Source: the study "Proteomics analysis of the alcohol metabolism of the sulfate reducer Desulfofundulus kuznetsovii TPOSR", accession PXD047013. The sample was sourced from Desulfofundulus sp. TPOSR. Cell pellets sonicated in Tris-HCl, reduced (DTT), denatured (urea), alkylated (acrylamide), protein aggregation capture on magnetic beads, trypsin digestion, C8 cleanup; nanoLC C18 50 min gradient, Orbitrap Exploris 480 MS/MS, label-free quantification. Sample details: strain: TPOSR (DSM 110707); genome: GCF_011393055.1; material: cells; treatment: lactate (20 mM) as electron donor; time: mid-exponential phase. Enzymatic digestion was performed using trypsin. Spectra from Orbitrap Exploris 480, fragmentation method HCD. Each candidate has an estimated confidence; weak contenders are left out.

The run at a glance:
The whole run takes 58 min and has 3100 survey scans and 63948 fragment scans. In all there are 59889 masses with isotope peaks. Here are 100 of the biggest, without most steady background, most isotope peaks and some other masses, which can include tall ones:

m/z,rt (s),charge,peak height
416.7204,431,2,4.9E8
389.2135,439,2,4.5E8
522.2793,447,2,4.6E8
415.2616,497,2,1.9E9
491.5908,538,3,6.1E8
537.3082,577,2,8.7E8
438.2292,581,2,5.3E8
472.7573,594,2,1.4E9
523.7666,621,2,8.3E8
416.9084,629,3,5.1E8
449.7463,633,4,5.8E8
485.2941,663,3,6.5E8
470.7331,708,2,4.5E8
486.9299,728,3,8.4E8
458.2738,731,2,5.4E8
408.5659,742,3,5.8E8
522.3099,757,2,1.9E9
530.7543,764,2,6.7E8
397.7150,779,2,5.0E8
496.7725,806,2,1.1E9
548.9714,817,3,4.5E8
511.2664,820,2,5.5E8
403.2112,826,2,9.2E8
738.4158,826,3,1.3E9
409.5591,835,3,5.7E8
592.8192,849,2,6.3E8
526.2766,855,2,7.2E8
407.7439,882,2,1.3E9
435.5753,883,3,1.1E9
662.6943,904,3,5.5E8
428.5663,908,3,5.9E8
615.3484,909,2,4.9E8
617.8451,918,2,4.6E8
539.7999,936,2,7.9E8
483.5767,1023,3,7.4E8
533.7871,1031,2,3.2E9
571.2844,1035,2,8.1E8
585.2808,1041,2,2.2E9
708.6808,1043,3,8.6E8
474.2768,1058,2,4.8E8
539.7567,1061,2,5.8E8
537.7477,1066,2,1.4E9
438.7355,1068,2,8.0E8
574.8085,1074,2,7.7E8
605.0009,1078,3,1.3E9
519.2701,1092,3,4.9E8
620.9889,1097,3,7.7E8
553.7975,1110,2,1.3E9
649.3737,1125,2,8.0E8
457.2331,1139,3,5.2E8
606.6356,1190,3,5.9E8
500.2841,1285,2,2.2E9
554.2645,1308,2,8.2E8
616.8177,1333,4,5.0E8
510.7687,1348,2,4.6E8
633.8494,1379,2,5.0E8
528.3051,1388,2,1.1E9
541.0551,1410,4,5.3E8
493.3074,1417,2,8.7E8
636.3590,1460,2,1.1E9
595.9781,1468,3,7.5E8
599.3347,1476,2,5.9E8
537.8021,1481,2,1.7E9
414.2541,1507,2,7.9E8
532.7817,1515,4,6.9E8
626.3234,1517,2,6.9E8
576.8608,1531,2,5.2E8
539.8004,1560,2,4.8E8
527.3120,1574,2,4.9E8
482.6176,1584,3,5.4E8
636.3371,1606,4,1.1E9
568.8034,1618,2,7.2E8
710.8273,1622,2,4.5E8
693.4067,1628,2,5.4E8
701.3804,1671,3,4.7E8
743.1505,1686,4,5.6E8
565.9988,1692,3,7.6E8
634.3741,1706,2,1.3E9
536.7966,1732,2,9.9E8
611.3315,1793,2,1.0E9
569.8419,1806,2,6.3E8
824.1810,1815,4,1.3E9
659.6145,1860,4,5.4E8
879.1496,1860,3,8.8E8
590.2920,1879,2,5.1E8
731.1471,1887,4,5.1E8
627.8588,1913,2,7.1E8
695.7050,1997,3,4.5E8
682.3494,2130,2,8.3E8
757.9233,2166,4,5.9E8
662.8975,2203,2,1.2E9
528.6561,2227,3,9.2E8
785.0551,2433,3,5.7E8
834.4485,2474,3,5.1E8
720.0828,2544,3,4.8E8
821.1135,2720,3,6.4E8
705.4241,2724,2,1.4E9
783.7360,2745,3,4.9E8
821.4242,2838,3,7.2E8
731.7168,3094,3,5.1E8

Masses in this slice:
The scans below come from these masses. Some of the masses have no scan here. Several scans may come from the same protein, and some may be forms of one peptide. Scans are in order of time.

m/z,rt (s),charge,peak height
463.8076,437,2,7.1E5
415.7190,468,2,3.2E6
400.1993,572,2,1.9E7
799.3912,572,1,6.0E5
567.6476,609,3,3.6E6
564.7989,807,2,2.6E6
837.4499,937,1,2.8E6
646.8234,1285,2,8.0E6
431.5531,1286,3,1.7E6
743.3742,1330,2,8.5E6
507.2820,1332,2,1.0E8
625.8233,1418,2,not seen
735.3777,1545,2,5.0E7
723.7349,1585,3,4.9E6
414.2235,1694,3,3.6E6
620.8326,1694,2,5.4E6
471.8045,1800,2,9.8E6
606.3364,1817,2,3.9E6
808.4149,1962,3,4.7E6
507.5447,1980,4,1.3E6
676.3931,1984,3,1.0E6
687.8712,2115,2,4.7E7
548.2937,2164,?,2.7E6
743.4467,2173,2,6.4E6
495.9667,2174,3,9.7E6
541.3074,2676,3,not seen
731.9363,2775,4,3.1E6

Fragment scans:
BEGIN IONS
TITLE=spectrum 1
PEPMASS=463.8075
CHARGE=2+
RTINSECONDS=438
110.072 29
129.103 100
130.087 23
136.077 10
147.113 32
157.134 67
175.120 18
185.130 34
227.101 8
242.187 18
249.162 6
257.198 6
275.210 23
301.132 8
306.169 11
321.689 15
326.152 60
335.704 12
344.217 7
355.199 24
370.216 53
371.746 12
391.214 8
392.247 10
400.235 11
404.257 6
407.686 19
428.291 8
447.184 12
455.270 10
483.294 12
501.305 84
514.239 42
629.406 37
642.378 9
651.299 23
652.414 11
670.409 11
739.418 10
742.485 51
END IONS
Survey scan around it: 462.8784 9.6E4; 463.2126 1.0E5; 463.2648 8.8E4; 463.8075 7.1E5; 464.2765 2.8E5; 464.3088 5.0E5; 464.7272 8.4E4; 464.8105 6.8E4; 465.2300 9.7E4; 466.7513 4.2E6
Possible peptides:
1. ALIKPEKK (firm)
Identified fragments: 129.10 is y1-18, 130.09 is y1-17, 147.11 is y1, 157.13 is a2, 185.13 is b2, 242.19 is int IK, 257.20 is y2-18, 275.21 is y2, 355.20 is int KPE, 371.75 is y6^2, 404.26 is y3, 428.29 is y7^2, 483.29 is y4-18, 501.31 is y4, 629.41 is y5, 652.41 is b6, 742.49 is y6

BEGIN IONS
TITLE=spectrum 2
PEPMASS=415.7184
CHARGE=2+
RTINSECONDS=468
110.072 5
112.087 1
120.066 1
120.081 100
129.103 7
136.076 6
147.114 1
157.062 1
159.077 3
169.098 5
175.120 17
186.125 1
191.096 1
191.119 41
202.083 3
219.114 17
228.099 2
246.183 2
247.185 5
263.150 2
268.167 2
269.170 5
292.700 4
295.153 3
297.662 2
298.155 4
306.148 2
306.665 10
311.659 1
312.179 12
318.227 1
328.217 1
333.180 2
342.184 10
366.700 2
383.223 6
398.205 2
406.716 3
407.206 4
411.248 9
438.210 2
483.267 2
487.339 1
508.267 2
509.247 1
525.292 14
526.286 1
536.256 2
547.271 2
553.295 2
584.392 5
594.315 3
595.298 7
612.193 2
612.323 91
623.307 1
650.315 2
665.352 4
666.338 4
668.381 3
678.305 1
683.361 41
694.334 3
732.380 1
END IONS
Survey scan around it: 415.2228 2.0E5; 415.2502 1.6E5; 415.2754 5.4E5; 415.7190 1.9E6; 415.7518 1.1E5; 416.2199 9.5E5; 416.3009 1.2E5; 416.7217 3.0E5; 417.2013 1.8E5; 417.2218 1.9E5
Possible peptides:
1. FASNVHR (firm)
Identified fragments: 110.07 is Imm-H, 112.09 is Imm-R-17, 120.08 is Imm-F, 159.08 is int AS, 175.12 is y1, 191.12 is a2, 202.08 is int SN, 219.11 is b2, 263.15 is y4^2, 295.15 is y2-17, 297.66 is y5-18^2, 298.16 is y5-17^2, 306.15 is b3, 306.67 is y5^2, 312.18 is y2, 333.18 is y6-18^2, 342.18 is y6^2, 406.72 is precursor-18^2, 407.21 is precursor-17^2, 411.25 is y3, 438.21 is int SNVH, 508.27 is y4-17, 525.29 is y4, 594.32 is y5-18, 595.30 is y5-17, 612.32 is y5, 665.35 is y6-18, 666.34 is y6-17, 683.36 is y6

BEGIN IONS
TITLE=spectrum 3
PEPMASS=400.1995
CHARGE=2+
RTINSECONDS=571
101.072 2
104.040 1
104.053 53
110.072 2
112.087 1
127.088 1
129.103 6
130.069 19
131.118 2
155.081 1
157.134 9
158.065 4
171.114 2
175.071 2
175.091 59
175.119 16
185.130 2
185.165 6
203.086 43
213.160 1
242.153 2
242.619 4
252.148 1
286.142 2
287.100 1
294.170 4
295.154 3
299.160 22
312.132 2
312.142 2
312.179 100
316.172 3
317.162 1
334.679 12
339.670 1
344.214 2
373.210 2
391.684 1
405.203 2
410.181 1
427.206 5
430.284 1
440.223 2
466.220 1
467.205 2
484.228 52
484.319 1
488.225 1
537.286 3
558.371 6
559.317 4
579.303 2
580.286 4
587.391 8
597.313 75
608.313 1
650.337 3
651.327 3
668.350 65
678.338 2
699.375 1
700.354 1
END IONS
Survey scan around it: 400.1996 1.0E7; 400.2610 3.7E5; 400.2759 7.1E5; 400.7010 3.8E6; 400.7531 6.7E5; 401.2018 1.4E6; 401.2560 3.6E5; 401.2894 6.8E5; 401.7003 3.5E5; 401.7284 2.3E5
Possible peptides:
1. MALGDHR (firm)
Identified fragments: 104.05 is Imm-M, 110.07 is Imm-H, 112.09 is Imm-R-17, 157.13 is int AL-28, 171.11 is int LG, 175.09 is a2, 175.12 is y1, 185.13 is int AL, 203.09 is b2, 242.15 is int ALG, 242.62 is y4^2, 286.14 is int LGD, 294.17 is y2-18, 295.15 is y2-17, 299.16 is y5^2, 312.18 is y2, 316.17 is b3, 334.68 is y6^2, 391.68 is precursor-17^2, 410.18 is y3-17, 427.21 is y3, 466.22 is y4-18, 467.21 is y4-17, 484.23 is y4, 579.30 is y5-18, 580.29 is y5-17, 597.31 is y5, 650.34 is y6-18, 651.33 is y6-17, 668.35 is y6

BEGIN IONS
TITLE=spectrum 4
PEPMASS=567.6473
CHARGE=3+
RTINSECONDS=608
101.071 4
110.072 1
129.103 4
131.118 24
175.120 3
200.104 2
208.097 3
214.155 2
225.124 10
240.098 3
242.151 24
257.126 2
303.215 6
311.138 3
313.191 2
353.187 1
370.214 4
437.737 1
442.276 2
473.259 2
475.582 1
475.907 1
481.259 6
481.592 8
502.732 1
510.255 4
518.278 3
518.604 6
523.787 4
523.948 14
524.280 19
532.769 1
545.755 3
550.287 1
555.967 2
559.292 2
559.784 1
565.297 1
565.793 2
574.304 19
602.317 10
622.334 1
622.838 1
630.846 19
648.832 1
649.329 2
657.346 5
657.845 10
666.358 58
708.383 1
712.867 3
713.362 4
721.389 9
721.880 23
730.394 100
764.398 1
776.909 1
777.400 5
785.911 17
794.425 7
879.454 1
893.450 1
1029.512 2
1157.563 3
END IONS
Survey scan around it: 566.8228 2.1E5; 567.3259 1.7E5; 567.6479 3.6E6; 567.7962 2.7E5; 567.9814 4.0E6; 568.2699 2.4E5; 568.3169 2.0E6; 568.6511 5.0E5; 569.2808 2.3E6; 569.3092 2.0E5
Possible peptides:
1. LQQAITTAHRYN(+0.98)RK (good)
Identified fragments: 101.07 is Imm-Q, 110.07 is Imm-H, 129.10 is y1-18, 200.10 is int QA, 214.16 is a2, 225.12 is b2-17, 242.15 is b2, 257.13 is int QQ, 303.22 is y2, 313.19 is int QAI, 353.19 is b3-17, 370.21 is b3, 437.74 is y6^2, 473.26 is y7^2, 565.30 is y9-18^2, 565.79 is y9-17^2, 574.30 is y9^2, 622.33 is y10-17^2, 622.84 is y10-17^2 M+1, 630.85 is y10^2, 666.36 is y11^2, 721.39 is y12-18^2, 721.88 is y12-17^2, 730.39 is y12^2, 785.91 is y13-17^2, 794.43 is y13^2

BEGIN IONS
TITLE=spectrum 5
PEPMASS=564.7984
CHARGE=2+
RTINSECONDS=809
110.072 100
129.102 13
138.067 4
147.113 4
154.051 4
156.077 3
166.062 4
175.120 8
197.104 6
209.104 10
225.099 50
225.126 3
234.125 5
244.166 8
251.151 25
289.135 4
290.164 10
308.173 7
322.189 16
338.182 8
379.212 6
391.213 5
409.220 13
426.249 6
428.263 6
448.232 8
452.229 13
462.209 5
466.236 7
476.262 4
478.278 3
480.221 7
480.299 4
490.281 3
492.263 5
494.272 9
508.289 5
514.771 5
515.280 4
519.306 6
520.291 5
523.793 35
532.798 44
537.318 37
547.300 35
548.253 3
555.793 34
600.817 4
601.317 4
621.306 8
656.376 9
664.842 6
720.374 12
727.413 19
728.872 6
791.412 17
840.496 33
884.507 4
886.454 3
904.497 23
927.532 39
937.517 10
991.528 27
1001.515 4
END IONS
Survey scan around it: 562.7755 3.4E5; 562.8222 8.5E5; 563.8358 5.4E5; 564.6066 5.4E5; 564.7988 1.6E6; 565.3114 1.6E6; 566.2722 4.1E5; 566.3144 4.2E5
Possible peptides:
1. HSLAVEAVM(+15.99)R (firm)
Identified fragments: 110.07 is Imm-H, 175.12 is y1, 197.10 is a2, 225.10 is b2, 338.18 is b3, 391.21 is b4-18, 409.22 is b4, 428.26 is y4-64, 480.30 is a5, 490.28 is b5-18, 492.26 is y4, 508.29 is b5, 532.80 is precursor-64^2, 555.79 is precursor-18^2, 621.31 is y5, 656.38 is y6-64, 720.37 is y6, 727.41 is y7-64, 791.41 is y7, 840.50 is y8-64, 904.50 is y8, 927.53 is y9-64, 991.53 is y9

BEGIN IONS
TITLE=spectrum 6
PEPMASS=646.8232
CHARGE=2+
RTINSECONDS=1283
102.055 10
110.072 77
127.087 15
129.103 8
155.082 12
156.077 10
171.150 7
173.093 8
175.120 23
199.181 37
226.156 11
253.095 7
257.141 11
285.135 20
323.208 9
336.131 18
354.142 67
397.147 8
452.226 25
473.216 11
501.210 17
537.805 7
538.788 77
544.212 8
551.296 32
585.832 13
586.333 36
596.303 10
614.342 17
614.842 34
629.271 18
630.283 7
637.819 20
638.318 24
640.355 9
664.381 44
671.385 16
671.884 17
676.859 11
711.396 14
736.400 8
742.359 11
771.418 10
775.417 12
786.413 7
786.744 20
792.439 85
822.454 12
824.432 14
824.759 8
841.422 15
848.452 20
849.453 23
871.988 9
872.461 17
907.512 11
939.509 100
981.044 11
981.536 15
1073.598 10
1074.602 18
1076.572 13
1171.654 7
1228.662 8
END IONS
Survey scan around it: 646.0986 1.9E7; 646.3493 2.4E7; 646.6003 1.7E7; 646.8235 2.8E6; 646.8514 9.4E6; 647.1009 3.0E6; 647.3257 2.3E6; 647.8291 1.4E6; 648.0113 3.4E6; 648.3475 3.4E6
Possible peptides:
1. TDHFQLVYNR (firm)
Identified fragments: 110.07 is Imm-H, 175.12 is y1, 253.10 is int DH, 257.14 is int HF-28, 285.14 is int HF, 336.13 is b3-18, 354.14 is b3, 452.23 is y3, 473.22 is a4, 501.21 is b4, 538.79 is y8^2, 551.30 is y4, 596.30 is y9^2, 629.27 is b5, 637.82 is precursor-18^2, 638.32 is precursor-17^2, 664.38 is y5, 742.36 is b6, 775.42 is y6-17, 792.44 is y6, 841.42 is b7, 939.51 is y7, 1076.57 is y8
Apparently also in the isolation window: LLDSGHFAVTAEIGPPKHASAHGIR/4 at m/z 646.10, with 640.36 is y6, 711.40 is y7, 848.45 is y8, 1073.60 is y10

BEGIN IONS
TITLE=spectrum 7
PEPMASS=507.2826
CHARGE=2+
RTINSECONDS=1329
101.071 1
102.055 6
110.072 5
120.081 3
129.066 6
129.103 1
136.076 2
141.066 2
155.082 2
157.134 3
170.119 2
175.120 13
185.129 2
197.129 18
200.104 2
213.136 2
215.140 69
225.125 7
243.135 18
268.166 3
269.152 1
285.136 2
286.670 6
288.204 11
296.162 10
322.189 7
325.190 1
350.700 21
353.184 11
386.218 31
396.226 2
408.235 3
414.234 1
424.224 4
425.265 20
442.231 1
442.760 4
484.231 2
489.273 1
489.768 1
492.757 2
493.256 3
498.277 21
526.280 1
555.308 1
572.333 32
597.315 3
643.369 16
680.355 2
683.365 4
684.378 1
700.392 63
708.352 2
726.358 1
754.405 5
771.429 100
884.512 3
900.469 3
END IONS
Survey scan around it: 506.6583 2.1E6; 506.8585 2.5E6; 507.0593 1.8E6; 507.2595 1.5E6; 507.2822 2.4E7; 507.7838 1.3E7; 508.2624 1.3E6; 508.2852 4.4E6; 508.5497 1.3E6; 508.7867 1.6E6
Possible peptides:
1. ELAGAFHLR (firm)
Identified fragments: 101.07 is int AG-28, 102.06 is a1, 110.07 is Imm-H, 120.08 is Imm-F, 129.07 is int AG, 157.13 is int LA-28, 175.12 is y1, 185.13 is int LA, 200.10 is int AGA, 215.14 is a2, 225.13 is b2-18, 243.14 is b2, 285.14 is int FH, 286.67 is y4^2, 288.20 is y2, 296.16 is b3-18, 322.19 is y5^2, 350.70 is y6^2, 353.18 is b4-18, 386.22 is y7^2, 408.24 is y3-17, 414.23 is a5, 424.22 is b5-18, 425.27 is y3, 442.23 is b5, 442.76 is y8^2, 498.28 is precursor-18^2, 555.31 is y4-17, 572.33 is y4, 643.37 is y5, 683.37 is y6-17, 700.39 is y6, 708.35 is b7-18, 726.36 is b7, 754.41 is y7-17, 771.43 is y7, 884.51 is y8

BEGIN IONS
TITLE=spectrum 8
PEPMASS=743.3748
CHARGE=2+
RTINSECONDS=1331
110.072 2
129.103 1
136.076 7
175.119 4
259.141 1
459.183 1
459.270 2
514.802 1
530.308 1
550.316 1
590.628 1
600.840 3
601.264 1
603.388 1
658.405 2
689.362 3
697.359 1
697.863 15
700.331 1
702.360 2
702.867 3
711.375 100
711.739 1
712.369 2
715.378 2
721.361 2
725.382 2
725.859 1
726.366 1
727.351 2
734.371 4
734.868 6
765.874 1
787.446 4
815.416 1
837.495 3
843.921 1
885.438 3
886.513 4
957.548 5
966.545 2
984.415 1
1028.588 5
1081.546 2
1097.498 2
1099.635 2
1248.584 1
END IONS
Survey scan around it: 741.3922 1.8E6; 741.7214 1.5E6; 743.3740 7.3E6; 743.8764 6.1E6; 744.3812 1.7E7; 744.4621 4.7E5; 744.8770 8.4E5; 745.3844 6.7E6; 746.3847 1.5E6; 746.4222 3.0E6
Possible peptides: no reliable match

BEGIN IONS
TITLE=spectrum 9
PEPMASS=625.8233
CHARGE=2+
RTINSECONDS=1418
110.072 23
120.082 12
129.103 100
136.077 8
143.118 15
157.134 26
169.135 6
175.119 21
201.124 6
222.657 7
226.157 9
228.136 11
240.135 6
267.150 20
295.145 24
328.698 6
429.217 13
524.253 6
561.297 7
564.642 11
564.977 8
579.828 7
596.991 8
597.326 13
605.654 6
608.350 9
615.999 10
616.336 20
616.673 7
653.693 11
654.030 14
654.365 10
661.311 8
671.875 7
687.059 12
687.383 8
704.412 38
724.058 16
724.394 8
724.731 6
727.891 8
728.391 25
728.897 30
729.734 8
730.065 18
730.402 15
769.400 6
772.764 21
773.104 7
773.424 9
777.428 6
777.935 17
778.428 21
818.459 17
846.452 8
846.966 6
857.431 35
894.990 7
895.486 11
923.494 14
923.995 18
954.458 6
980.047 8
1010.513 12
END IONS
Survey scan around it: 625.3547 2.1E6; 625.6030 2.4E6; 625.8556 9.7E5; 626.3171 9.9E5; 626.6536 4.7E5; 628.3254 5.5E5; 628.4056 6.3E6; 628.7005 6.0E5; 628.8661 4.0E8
Possible peptides:
1. FFVPVHGEYR (firm)
Identified fragments: 110.07 is Imm-H, 120.08 is Imm-F, 136.08 is Imm-Y, 175.12 is y1, 267.15 is a2, 295.15 is b2, 429.22 is y7^2, 524.25 is y4, 661.31 is y5, 857.43 is y7

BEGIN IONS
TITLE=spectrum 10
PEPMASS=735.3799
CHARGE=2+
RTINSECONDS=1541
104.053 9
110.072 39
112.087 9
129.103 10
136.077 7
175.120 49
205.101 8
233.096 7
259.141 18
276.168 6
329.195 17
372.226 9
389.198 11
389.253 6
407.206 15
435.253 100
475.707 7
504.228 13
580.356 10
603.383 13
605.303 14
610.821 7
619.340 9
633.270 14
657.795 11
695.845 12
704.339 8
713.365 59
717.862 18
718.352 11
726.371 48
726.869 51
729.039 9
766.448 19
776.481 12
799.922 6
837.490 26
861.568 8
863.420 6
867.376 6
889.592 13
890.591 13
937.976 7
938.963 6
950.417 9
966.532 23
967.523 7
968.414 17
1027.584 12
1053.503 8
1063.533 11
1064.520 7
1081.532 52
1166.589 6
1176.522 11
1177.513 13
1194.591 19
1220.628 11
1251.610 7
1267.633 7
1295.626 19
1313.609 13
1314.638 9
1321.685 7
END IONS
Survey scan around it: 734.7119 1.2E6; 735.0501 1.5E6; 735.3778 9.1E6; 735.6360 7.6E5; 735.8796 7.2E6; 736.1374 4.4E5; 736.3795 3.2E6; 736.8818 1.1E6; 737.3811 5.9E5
Possible peptides: unidentified

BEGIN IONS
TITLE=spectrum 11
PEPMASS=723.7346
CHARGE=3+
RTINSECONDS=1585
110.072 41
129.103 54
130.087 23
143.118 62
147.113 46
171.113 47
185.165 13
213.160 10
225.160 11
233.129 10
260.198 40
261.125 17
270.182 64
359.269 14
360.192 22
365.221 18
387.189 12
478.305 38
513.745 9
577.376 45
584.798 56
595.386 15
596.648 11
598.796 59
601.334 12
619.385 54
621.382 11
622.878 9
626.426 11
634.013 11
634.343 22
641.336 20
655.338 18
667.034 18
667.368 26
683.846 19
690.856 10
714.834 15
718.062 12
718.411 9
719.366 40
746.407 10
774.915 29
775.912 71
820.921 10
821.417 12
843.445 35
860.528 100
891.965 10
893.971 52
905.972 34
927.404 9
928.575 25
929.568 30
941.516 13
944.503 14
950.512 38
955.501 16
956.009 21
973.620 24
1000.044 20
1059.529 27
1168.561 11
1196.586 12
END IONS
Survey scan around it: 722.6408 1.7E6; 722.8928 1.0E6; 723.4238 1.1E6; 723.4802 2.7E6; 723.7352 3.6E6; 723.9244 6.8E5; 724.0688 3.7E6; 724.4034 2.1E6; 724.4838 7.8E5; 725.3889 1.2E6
Possible peptides:
1. GIVLTHGHEDHIGALPYVLK (firm)
Identified fragments: 110.07 is Imm-H, 129.10 is y1-18, 130.09 is y1-17, 143.12 is a2, 147.11 is y1, 171.11 is b2, 185.17 is int IV-28, 213.16 is int IV, 233.13 is int PY-28, 260.20 is y2, 261.13 is int PY, 270.18 is b3, 359.27 is y3, 360.19 is int PYV, 598.80 is b11^2, 619.39 is y5, 621.38 is b6, 634.01 is y17^3, 634.34 is y17^3 M+1, 655.34 is b12^2, 667.03 is y18^3, 667.37 is y18^3 M+1, 683.85 is b13^2, 718.06 is precursor-17^3, 719.37 is b14^2, 746.41 is y13^2, 774.92 is y14^2, 775.91 is b15^2, 843.45 is y15^2, 860.53 is y8, 893.97 is y16^2, 905.97 is b17^2, 941.52 is y17-18^2, 944.50 is b9, 950.51 is y17^2, 955.50 is b18^2, 956.01 is b18^2 M+1, 973.62 is y9, 1000.04 is y18^2, 1059.53 is b10, 1196.59 is b11

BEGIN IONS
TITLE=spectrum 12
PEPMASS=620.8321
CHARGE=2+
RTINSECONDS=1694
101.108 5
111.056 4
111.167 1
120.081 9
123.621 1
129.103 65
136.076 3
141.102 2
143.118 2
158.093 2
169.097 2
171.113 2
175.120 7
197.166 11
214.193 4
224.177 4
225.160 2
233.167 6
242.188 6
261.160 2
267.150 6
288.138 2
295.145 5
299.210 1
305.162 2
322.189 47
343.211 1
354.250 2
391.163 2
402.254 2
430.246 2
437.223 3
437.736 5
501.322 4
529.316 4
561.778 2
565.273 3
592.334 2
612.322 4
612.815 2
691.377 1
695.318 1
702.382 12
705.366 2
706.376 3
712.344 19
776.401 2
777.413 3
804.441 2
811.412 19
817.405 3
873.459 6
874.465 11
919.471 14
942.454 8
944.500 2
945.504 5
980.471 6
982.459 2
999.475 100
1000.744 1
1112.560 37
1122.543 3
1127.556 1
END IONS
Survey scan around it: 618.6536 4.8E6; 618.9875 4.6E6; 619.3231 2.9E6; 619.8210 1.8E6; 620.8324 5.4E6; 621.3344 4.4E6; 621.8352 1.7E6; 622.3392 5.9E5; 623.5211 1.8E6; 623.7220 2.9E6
Possible peptides:
1. KIGMVFQDFR (firm)
Identified fragments: 101.11 is a1, 120.08 is Imm-F, 143.12 is int IG-28, 158.09 is y1-17, 171.11 is int IG, 175.12 is y1, 214.19 is a2, 224.18 is b2-18, 225.16 is b2-17, 242.19 is b2, 288.14 is int GMV, 299.21 is b3, 305.16 is y2-17, 322.19 is y2, 391.16 is int FQD, 402.25 is a4, 430.25 is b4, 501.32 is a5, 529.32 is b5, 565.27 is y4, 612.32 is precursor-17^2, 695.32 is y5-17, 712.34 is y5, 804.44 is b7, 811.41 is y6, 919.47 is b8, 942.45 is y7, 982.46 is y8-17, 999.48 is y8, 1112.56 is y9

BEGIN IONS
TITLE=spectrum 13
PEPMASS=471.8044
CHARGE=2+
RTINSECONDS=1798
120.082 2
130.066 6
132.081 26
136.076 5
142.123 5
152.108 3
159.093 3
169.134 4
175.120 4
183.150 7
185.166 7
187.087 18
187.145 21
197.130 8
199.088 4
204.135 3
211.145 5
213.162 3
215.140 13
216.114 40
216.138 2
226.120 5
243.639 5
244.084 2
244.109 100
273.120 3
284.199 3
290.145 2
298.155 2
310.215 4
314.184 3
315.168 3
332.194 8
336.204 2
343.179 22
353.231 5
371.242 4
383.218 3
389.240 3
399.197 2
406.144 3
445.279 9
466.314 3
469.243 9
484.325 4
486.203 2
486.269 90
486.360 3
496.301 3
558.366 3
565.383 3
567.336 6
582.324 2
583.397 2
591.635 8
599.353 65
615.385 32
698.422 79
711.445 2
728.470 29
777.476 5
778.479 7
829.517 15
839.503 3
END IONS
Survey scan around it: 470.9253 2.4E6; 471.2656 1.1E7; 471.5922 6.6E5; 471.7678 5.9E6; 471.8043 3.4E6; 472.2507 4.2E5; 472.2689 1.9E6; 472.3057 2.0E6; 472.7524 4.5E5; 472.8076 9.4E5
Possible peptides:
1. LTLGLLQGK (firm)
Identified fragments: 187.15 is a2, 197.13 is b2-18, 204.14 is y2, 215.14 is b2, 284.20 is int LGL, 310.22 is b3-18, 314.18 is y3-18, 315.17 is y3-17, 332.19 is y3, 445.28 is y4, 558.37 is y5, 615.39 is y6, 711.45 is y7-17, 728.47 is y7, 778.48 is b8-18, 829.52 is y8
Apparently also in the isolation window: EFM(+15.99)PLPIALAHR/3 at m/z 470.93, with 175.12 is y1, 383.22 is y3, 496.30 is y4, 567.34 is y5, 777.48 is y7

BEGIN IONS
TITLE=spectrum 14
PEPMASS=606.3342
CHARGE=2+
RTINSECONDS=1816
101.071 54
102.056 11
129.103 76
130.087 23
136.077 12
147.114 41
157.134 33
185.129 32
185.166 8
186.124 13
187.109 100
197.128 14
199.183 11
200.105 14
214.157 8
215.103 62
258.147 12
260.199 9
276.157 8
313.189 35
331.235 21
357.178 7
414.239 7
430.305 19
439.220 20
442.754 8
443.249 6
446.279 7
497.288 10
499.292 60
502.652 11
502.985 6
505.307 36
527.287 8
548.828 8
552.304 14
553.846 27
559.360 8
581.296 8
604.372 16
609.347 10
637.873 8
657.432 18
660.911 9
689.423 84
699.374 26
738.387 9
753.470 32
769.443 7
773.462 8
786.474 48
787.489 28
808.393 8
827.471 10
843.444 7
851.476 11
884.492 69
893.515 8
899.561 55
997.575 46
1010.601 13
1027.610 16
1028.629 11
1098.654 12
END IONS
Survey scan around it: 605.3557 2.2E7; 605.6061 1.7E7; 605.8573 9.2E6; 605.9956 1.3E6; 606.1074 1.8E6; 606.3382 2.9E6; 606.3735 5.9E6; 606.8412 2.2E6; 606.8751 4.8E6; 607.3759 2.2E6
Possible peptides:
1. DVLGKFLYEK (good)
Identified fragments: 102.06 is Imm-E, 129.10 is y1-18, 130.09 is y1-17, 136.08 is Imm-Y, 147.11 is y1, 187.11 is a2, 215.10 is b2, 258.15 is y2-18, 276.16 is y2, 414.24 is y6^2, 439.22 is y3, 442.75 is y7^2, 446.28 is int LGKF, 499.29 is y8^2, 548.83 is y9^2, 552.30 is y4, 699.37 is y5, 773.46 is b7, 827.47 is y6, 884.49 is y7, 997.58 is y8

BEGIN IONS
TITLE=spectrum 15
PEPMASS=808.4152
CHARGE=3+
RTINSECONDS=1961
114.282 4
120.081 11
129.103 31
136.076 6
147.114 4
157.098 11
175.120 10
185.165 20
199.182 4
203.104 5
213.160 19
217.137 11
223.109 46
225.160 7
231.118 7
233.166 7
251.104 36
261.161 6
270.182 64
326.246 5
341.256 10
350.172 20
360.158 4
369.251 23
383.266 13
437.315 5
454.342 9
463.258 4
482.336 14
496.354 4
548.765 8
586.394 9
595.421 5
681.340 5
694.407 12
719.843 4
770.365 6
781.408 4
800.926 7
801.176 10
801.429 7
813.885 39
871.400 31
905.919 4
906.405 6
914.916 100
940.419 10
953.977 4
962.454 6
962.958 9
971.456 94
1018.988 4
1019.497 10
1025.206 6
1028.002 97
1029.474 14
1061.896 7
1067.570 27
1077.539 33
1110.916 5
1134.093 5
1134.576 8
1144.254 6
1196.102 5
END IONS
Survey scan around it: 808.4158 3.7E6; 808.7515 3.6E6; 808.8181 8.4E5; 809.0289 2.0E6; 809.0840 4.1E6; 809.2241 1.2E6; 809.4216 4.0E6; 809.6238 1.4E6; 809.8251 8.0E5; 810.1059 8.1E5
Possible peptides:
1. GVLVLLSDSTNVERPGYTMSER (firm)
Identified fragments: 129.10 is a2, 136.08 is Imm-Y, 157.10 is b2, 175.12 is y1, 185.17 is int VL-28, 213.16 is int VL, 270.18 is b3, 326.25 is int LVL, 341.26 is a4, 369.25 is b4, 454.34 is a5, 482.34 is b5, 548.77 is y9^2, 595.42 is b6, 719.84 is y12^2, 770.37 is y13^2, 813.89 is y14^2, 871.40 is y15^2, 906.41 is y16-17^2, 914.92 is y16^2, 940.42 is y8, 962.45 is y17-18^2, 962.96 is y17-18^2 M+1, 971.46 is y17^2, 1018.99 is y18-18^2, 1019.50 is y18-18^2 M+1, 1028.00 is y18^2, 1077.54 is y19^2

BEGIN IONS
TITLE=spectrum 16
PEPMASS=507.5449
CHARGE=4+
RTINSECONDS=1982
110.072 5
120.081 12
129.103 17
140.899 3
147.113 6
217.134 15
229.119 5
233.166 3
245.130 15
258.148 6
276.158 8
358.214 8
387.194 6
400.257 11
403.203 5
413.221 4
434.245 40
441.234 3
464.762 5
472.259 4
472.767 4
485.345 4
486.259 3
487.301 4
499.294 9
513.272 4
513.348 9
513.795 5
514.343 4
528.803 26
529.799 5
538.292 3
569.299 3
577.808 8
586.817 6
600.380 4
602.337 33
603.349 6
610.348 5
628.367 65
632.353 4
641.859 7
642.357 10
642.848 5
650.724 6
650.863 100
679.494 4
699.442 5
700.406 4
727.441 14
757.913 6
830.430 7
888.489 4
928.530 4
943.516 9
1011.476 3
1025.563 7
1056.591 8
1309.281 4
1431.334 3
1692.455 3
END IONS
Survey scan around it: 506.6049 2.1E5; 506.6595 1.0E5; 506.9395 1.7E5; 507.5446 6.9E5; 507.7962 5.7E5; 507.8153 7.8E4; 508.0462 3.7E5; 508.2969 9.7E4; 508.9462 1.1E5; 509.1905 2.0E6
Possible peptides:
1. KLSAIDVPFLLNRFHEK (firm)
Identified fragments: 110.07 is Imm-H, 120.08 is Imm-F, 129.10 is y1-18, 147.11 is y1, 217.13 is int PF-28, 229.12 is int ID, 245.13 is int PF, 258.15 is y2-18, 276.16 is y2, 358.21 is int PFL, 400.26 is b4, 413.22 is y3, 434.25 is y10^3, 441.23 is int RFH, 472.26 is y7^2, 485.35 is a5, 513.35 is b5, 528.80 is y8^2, 602.34 is y9^2, 628.37 is b6, 641.86 is y10-18^2, 642.36 is y10-17^2, 650.86 is y10^2, 699.44 is a7, 700.41 is y11^2, 727.44 is b7, 757.91 is y12^2, 830.43 is y6, 943.52 is y7, 1056.59 is y8

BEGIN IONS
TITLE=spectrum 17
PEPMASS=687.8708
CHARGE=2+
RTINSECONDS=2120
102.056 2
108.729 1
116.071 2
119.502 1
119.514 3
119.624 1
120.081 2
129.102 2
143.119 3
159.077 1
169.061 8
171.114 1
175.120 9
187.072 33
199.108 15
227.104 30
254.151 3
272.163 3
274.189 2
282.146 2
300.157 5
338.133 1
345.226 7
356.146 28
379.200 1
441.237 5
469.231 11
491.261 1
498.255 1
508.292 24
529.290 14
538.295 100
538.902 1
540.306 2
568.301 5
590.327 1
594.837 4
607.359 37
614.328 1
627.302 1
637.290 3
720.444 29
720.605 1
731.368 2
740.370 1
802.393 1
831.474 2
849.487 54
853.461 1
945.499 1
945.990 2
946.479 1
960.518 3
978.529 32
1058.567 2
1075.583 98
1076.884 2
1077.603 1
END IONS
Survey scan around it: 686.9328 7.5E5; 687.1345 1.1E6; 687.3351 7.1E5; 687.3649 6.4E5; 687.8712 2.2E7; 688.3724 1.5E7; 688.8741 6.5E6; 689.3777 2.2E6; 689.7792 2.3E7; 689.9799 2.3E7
Possible peptides:
1. EGLPEEIVYAVR (firm)
Identified fragments: 102.06 is a1, 143.12 is int GL-28, 159.08 is a2, 169.06 is b2-18, 171.11 is int GL, 175.12 is y1, 187.07 is b2, 199.11 is int PE-28, 227.10 is int PE, 272.16 is a3, 274.19 is y2, 282.15 is b3-18, 300.16 is b3, 338.13 is int PEE-18, 345.23 is y3, 356.15 is int PEE, 379.20 is b4-18, 469.23 is int LPEE, 491.26 is y4-17, 508.29 is y4, 529.29 is y9-18^2, 538.30 is y9^2, 568.30 is int PEEIV, 590.33 is y5-17, 594.84 is y10^2, 607.36 is y5, 637.29 is b6-18, 720.44 is y6, 731.37 is int PEEIVY, 831.47 is y7-18, 849.49 is y7, 960.52 is y8-18, 978.53 is y8, 1075.58 is y9

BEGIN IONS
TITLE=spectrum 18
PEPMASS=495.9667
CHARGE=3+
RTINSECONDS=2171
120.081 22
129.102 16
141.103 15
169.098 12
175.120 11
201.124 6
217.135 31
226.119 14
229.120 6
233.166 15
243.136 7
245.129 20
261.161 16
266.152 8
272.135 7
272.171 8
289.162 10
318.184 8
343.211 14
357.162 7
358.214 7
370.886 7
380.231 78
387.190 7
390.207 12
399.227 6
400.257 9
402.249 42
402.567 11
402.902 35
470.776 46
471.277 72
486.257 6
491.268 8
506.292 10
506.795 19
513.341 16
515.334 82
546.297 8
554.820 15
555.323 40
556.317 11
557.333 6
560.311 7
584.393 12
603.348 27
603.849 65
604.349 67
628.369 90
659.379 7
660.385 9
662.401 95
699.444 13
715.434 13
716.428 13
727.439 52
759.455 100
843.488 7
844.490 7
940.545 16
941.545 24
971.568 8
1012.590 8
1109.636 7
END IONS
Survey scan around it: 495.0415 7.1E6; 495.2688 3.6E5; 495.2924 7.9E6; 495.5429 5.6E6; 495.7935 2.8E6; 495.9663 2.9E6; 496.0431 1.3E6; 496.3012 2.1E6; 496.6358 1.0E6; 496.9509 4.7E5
Relative to scan 16, this peptide measures about 541.27 Da lighter. Shared peaks include scan 16's b4, b5, b6 and b7. Shifted by that mass, divided by the ion's charge: that scan's y6 to 289.16 (y2 here), y7 to 402.25 (y3 here), y10^2 to 380.23 (y6^2 here).
Possible peptides:
1. KLSAIDVPFLLNR (firm)
Identified fragments: 120.08 is Imm-F, 175.12 is y1, 201.12 is int LS, 217.14 is int PF-28, 229.12 is int ID, 245.13 is int PF, 272.14 is y2-17, 289.16 is y2, 358.21 is int PFL, 380.23 is y6^2, 387.19 is int SAID, 399.23 is int AIDV, 400.26 is b4, 402.25 is y3, 513.34 is b5, 515.33 is y4, 628.37 is b6, 662.40 is y5, 699.44 is a7, 727.44 is b7, 759.46 is y6, 971.57 is b9
Apparently also in the isolation window: FLEVIGLPPAPQMIKAPR/4 at m/z 495.04, with 261.16 is b2, 272.17 is y2, 343.21 is y3, 390.21 is b3, 584.39 is y5, 659.38 is b6, 715.43 is y6, 843.49 is y7, 940.55 is y8

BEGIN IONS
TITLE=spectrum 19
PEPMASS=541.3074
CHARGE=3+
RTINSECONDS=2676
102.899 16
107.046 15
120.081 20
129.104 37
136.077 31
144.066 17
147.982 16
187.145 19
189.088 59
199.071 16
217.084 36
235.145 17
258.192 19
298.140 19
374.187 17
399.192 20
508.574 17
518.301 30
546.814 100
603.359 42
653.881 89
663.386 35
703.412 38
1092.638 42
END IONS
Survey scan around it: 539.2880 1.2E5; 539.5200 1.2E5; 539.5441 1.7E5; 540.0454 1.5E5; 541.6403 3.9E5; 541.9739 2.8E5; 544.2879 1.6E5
Possible peptides:
1. DTVTIGPFKVEFIR (good)
Identified fragments: 120.08 is Imm-F, 189.09 is a2, 199.07 is b2-18, 217.08 is b2, 298.14 is b3-18, 399.19 is b4-18, 518.30 is y8^2, 546.81 is y9^2, 603.36 is y10^2, 653.88 is y11^2, 663.39 is y5, 703.41 is y12^2, 1092.64 is y9

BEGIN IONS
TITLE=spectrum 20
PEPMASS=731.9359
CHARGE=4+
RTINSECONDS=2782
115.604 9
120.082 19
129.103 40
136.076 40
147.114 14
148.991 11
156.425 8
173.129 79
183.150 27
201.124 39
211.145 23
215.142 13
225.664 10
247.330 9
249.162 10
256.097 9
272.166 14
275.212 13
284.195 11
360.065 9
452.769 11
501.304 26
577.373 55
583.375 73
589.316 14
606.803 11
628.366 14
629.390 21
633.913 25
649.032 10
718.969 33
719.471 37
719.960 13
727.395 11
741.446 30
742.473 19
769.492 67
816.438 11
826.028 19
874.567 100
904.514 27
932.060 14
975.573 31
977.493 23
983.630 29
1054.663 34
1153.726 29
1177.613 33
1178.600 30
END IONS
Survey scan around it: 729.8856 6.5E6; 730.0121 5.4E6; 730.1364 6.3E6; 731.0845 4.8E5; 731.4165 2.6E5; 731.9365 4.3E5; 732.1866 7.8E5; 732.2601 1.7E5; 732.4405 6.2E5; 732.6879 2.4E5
Against scan 1, the neutral mass is about 1998.11 Da heavier. Shared peaks include scan 1's y1, y2, y4 and y6.
Possible peptides:
1. SLLDKALYASDPLTGLIVAGALIKPEKK (firm)
Identified fragments: 129.10 is y1-18, 136.08 is Imm-Y, 147.11 is y1, 173.13 is a2, 183.15 is int PL-28, 201.12 is b2, 211.15 is int PL, 215.14 is int LT, 275.21 is y2, 284.20 is int GLI, 452.77 is b8^2, 501.30 is y4, 577.37 is y11^2, 583.38 is y17^3, 589.32 is b11^2, 628.37 is b6, 629.39 is y5, 633.91 is y12^2, 718.97 is y14^2, 719.47 is y14^2 M+1, 741.45 is b7, 742.47 is y6, 769.49 is y15^2, 826.03 is y16^2, 874.57 is y17^2, 904.51 is b8, 932.06 is y18^2, 975.57 is y19^2, 983.63 is y9, 1054.66 is y10, 1153.73 is y11, 1177.61 is b11

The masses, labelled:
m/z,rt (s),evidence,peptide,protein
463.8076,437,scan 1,ALIKPEKK,HD/PDEase domain-containing protein (A0A1M6C5E8)
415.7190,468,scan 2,FASNVHR,rnj
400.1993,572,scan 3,MALGDHR,rnj
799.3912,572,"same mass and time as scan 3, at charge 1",MALGDHR,rnj
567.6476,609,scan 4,LQQAITTAHRYN(+0.98)RK,a variant or close relative of rnj
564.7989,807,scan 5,HSLAVEAVM(+15.99)R,HD/PDEase domain-containing protein (A0A1M6C5E8)
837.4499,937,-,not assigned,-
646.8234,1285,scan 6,TDHFQLVYNR,Pilus assembly protein CpaE (A0A1M6IE79)
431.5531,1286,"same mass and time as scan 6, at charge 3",TDHFQLVYNR,Pilus assembly protein CpaE (A0A1M6IE79)
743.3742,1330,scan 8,not assigned,-
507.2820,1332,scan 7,ELAGAFHLR,Pilus assembly protein CpaE (A0A1M6IE79)
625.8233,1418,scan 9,FFVPVHGEYR,rnj
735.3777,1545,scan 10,not assigned,-
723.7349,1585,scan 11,GIVLTHGHEDHIGALPYVLK,rnj
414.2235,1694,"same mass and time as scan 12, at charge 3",KIGMVFQDFR,ftsE
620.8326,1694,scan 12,KIGMVFQDFR,ftsE
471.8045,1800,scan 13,LTLGLLQGK,rnj
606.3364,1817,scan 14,DVLGKFLYEK,rnj
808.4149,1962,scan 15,GVLVLLSDSTNVERPGYTMSER,rnj
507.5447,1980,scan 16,KLSAIDVPFLLNRFHEK,HD/PDEase domain-containing protein (A0A1M6C5E8)
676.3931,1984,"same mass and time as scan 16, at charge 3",KLSAIDVPFLLNRFHEK,HD/PDEase domain-containing protein (A0A1M6C5E8)
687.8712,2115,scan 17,EGLPEEIVYAVR,HD/PDEase domain-containing protein (A0A1M6C5E8)
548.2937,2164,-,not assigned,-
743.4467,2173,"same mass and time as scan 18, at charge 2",KLSAIDVPFLLNR,HD/PDEase domain-containing protein (A0A1M6C5E8)
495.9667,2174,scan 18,KLSAIDVPFLLNR,HD/PDEase domain-containing protein (A0A1M6C5E8)
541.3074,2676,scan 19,DTVTIGPFKVEFIR,rnj
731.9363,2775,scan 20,SLLDKALYASDPLTGLIVAGALIKPEKK,HD/PDEase domain-containing protein (A0A1M6C5E8)

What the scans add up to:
- Scans 1, 5, 16, 17, 18 and 20: 6 peptides of HD/PDEase domain-containing protein (SAMN02745219_00602, A0A1M6C5E8, Desulfofundulus thermosubterraneus). These scans cover residues 22-31, 76-87 and 99-142 of its 183 residues.
- Scans 2, 3, 4, 9, 11, 13, 14, 15 and 19: 9 peptides of Ribonuclease J (rnj, A0A1M6B740, Desulfofundulus thermosubterraneus) or of its close relatives.
- Scans 6 and 7: 2 peptides of Pilus assembly protein CpaE (SAMN02745219_02300, A0A1M6IE79, Desulfofundulus thermosubterraneus). These scans cover residues 23-31 and 180-189 of its 249 residues.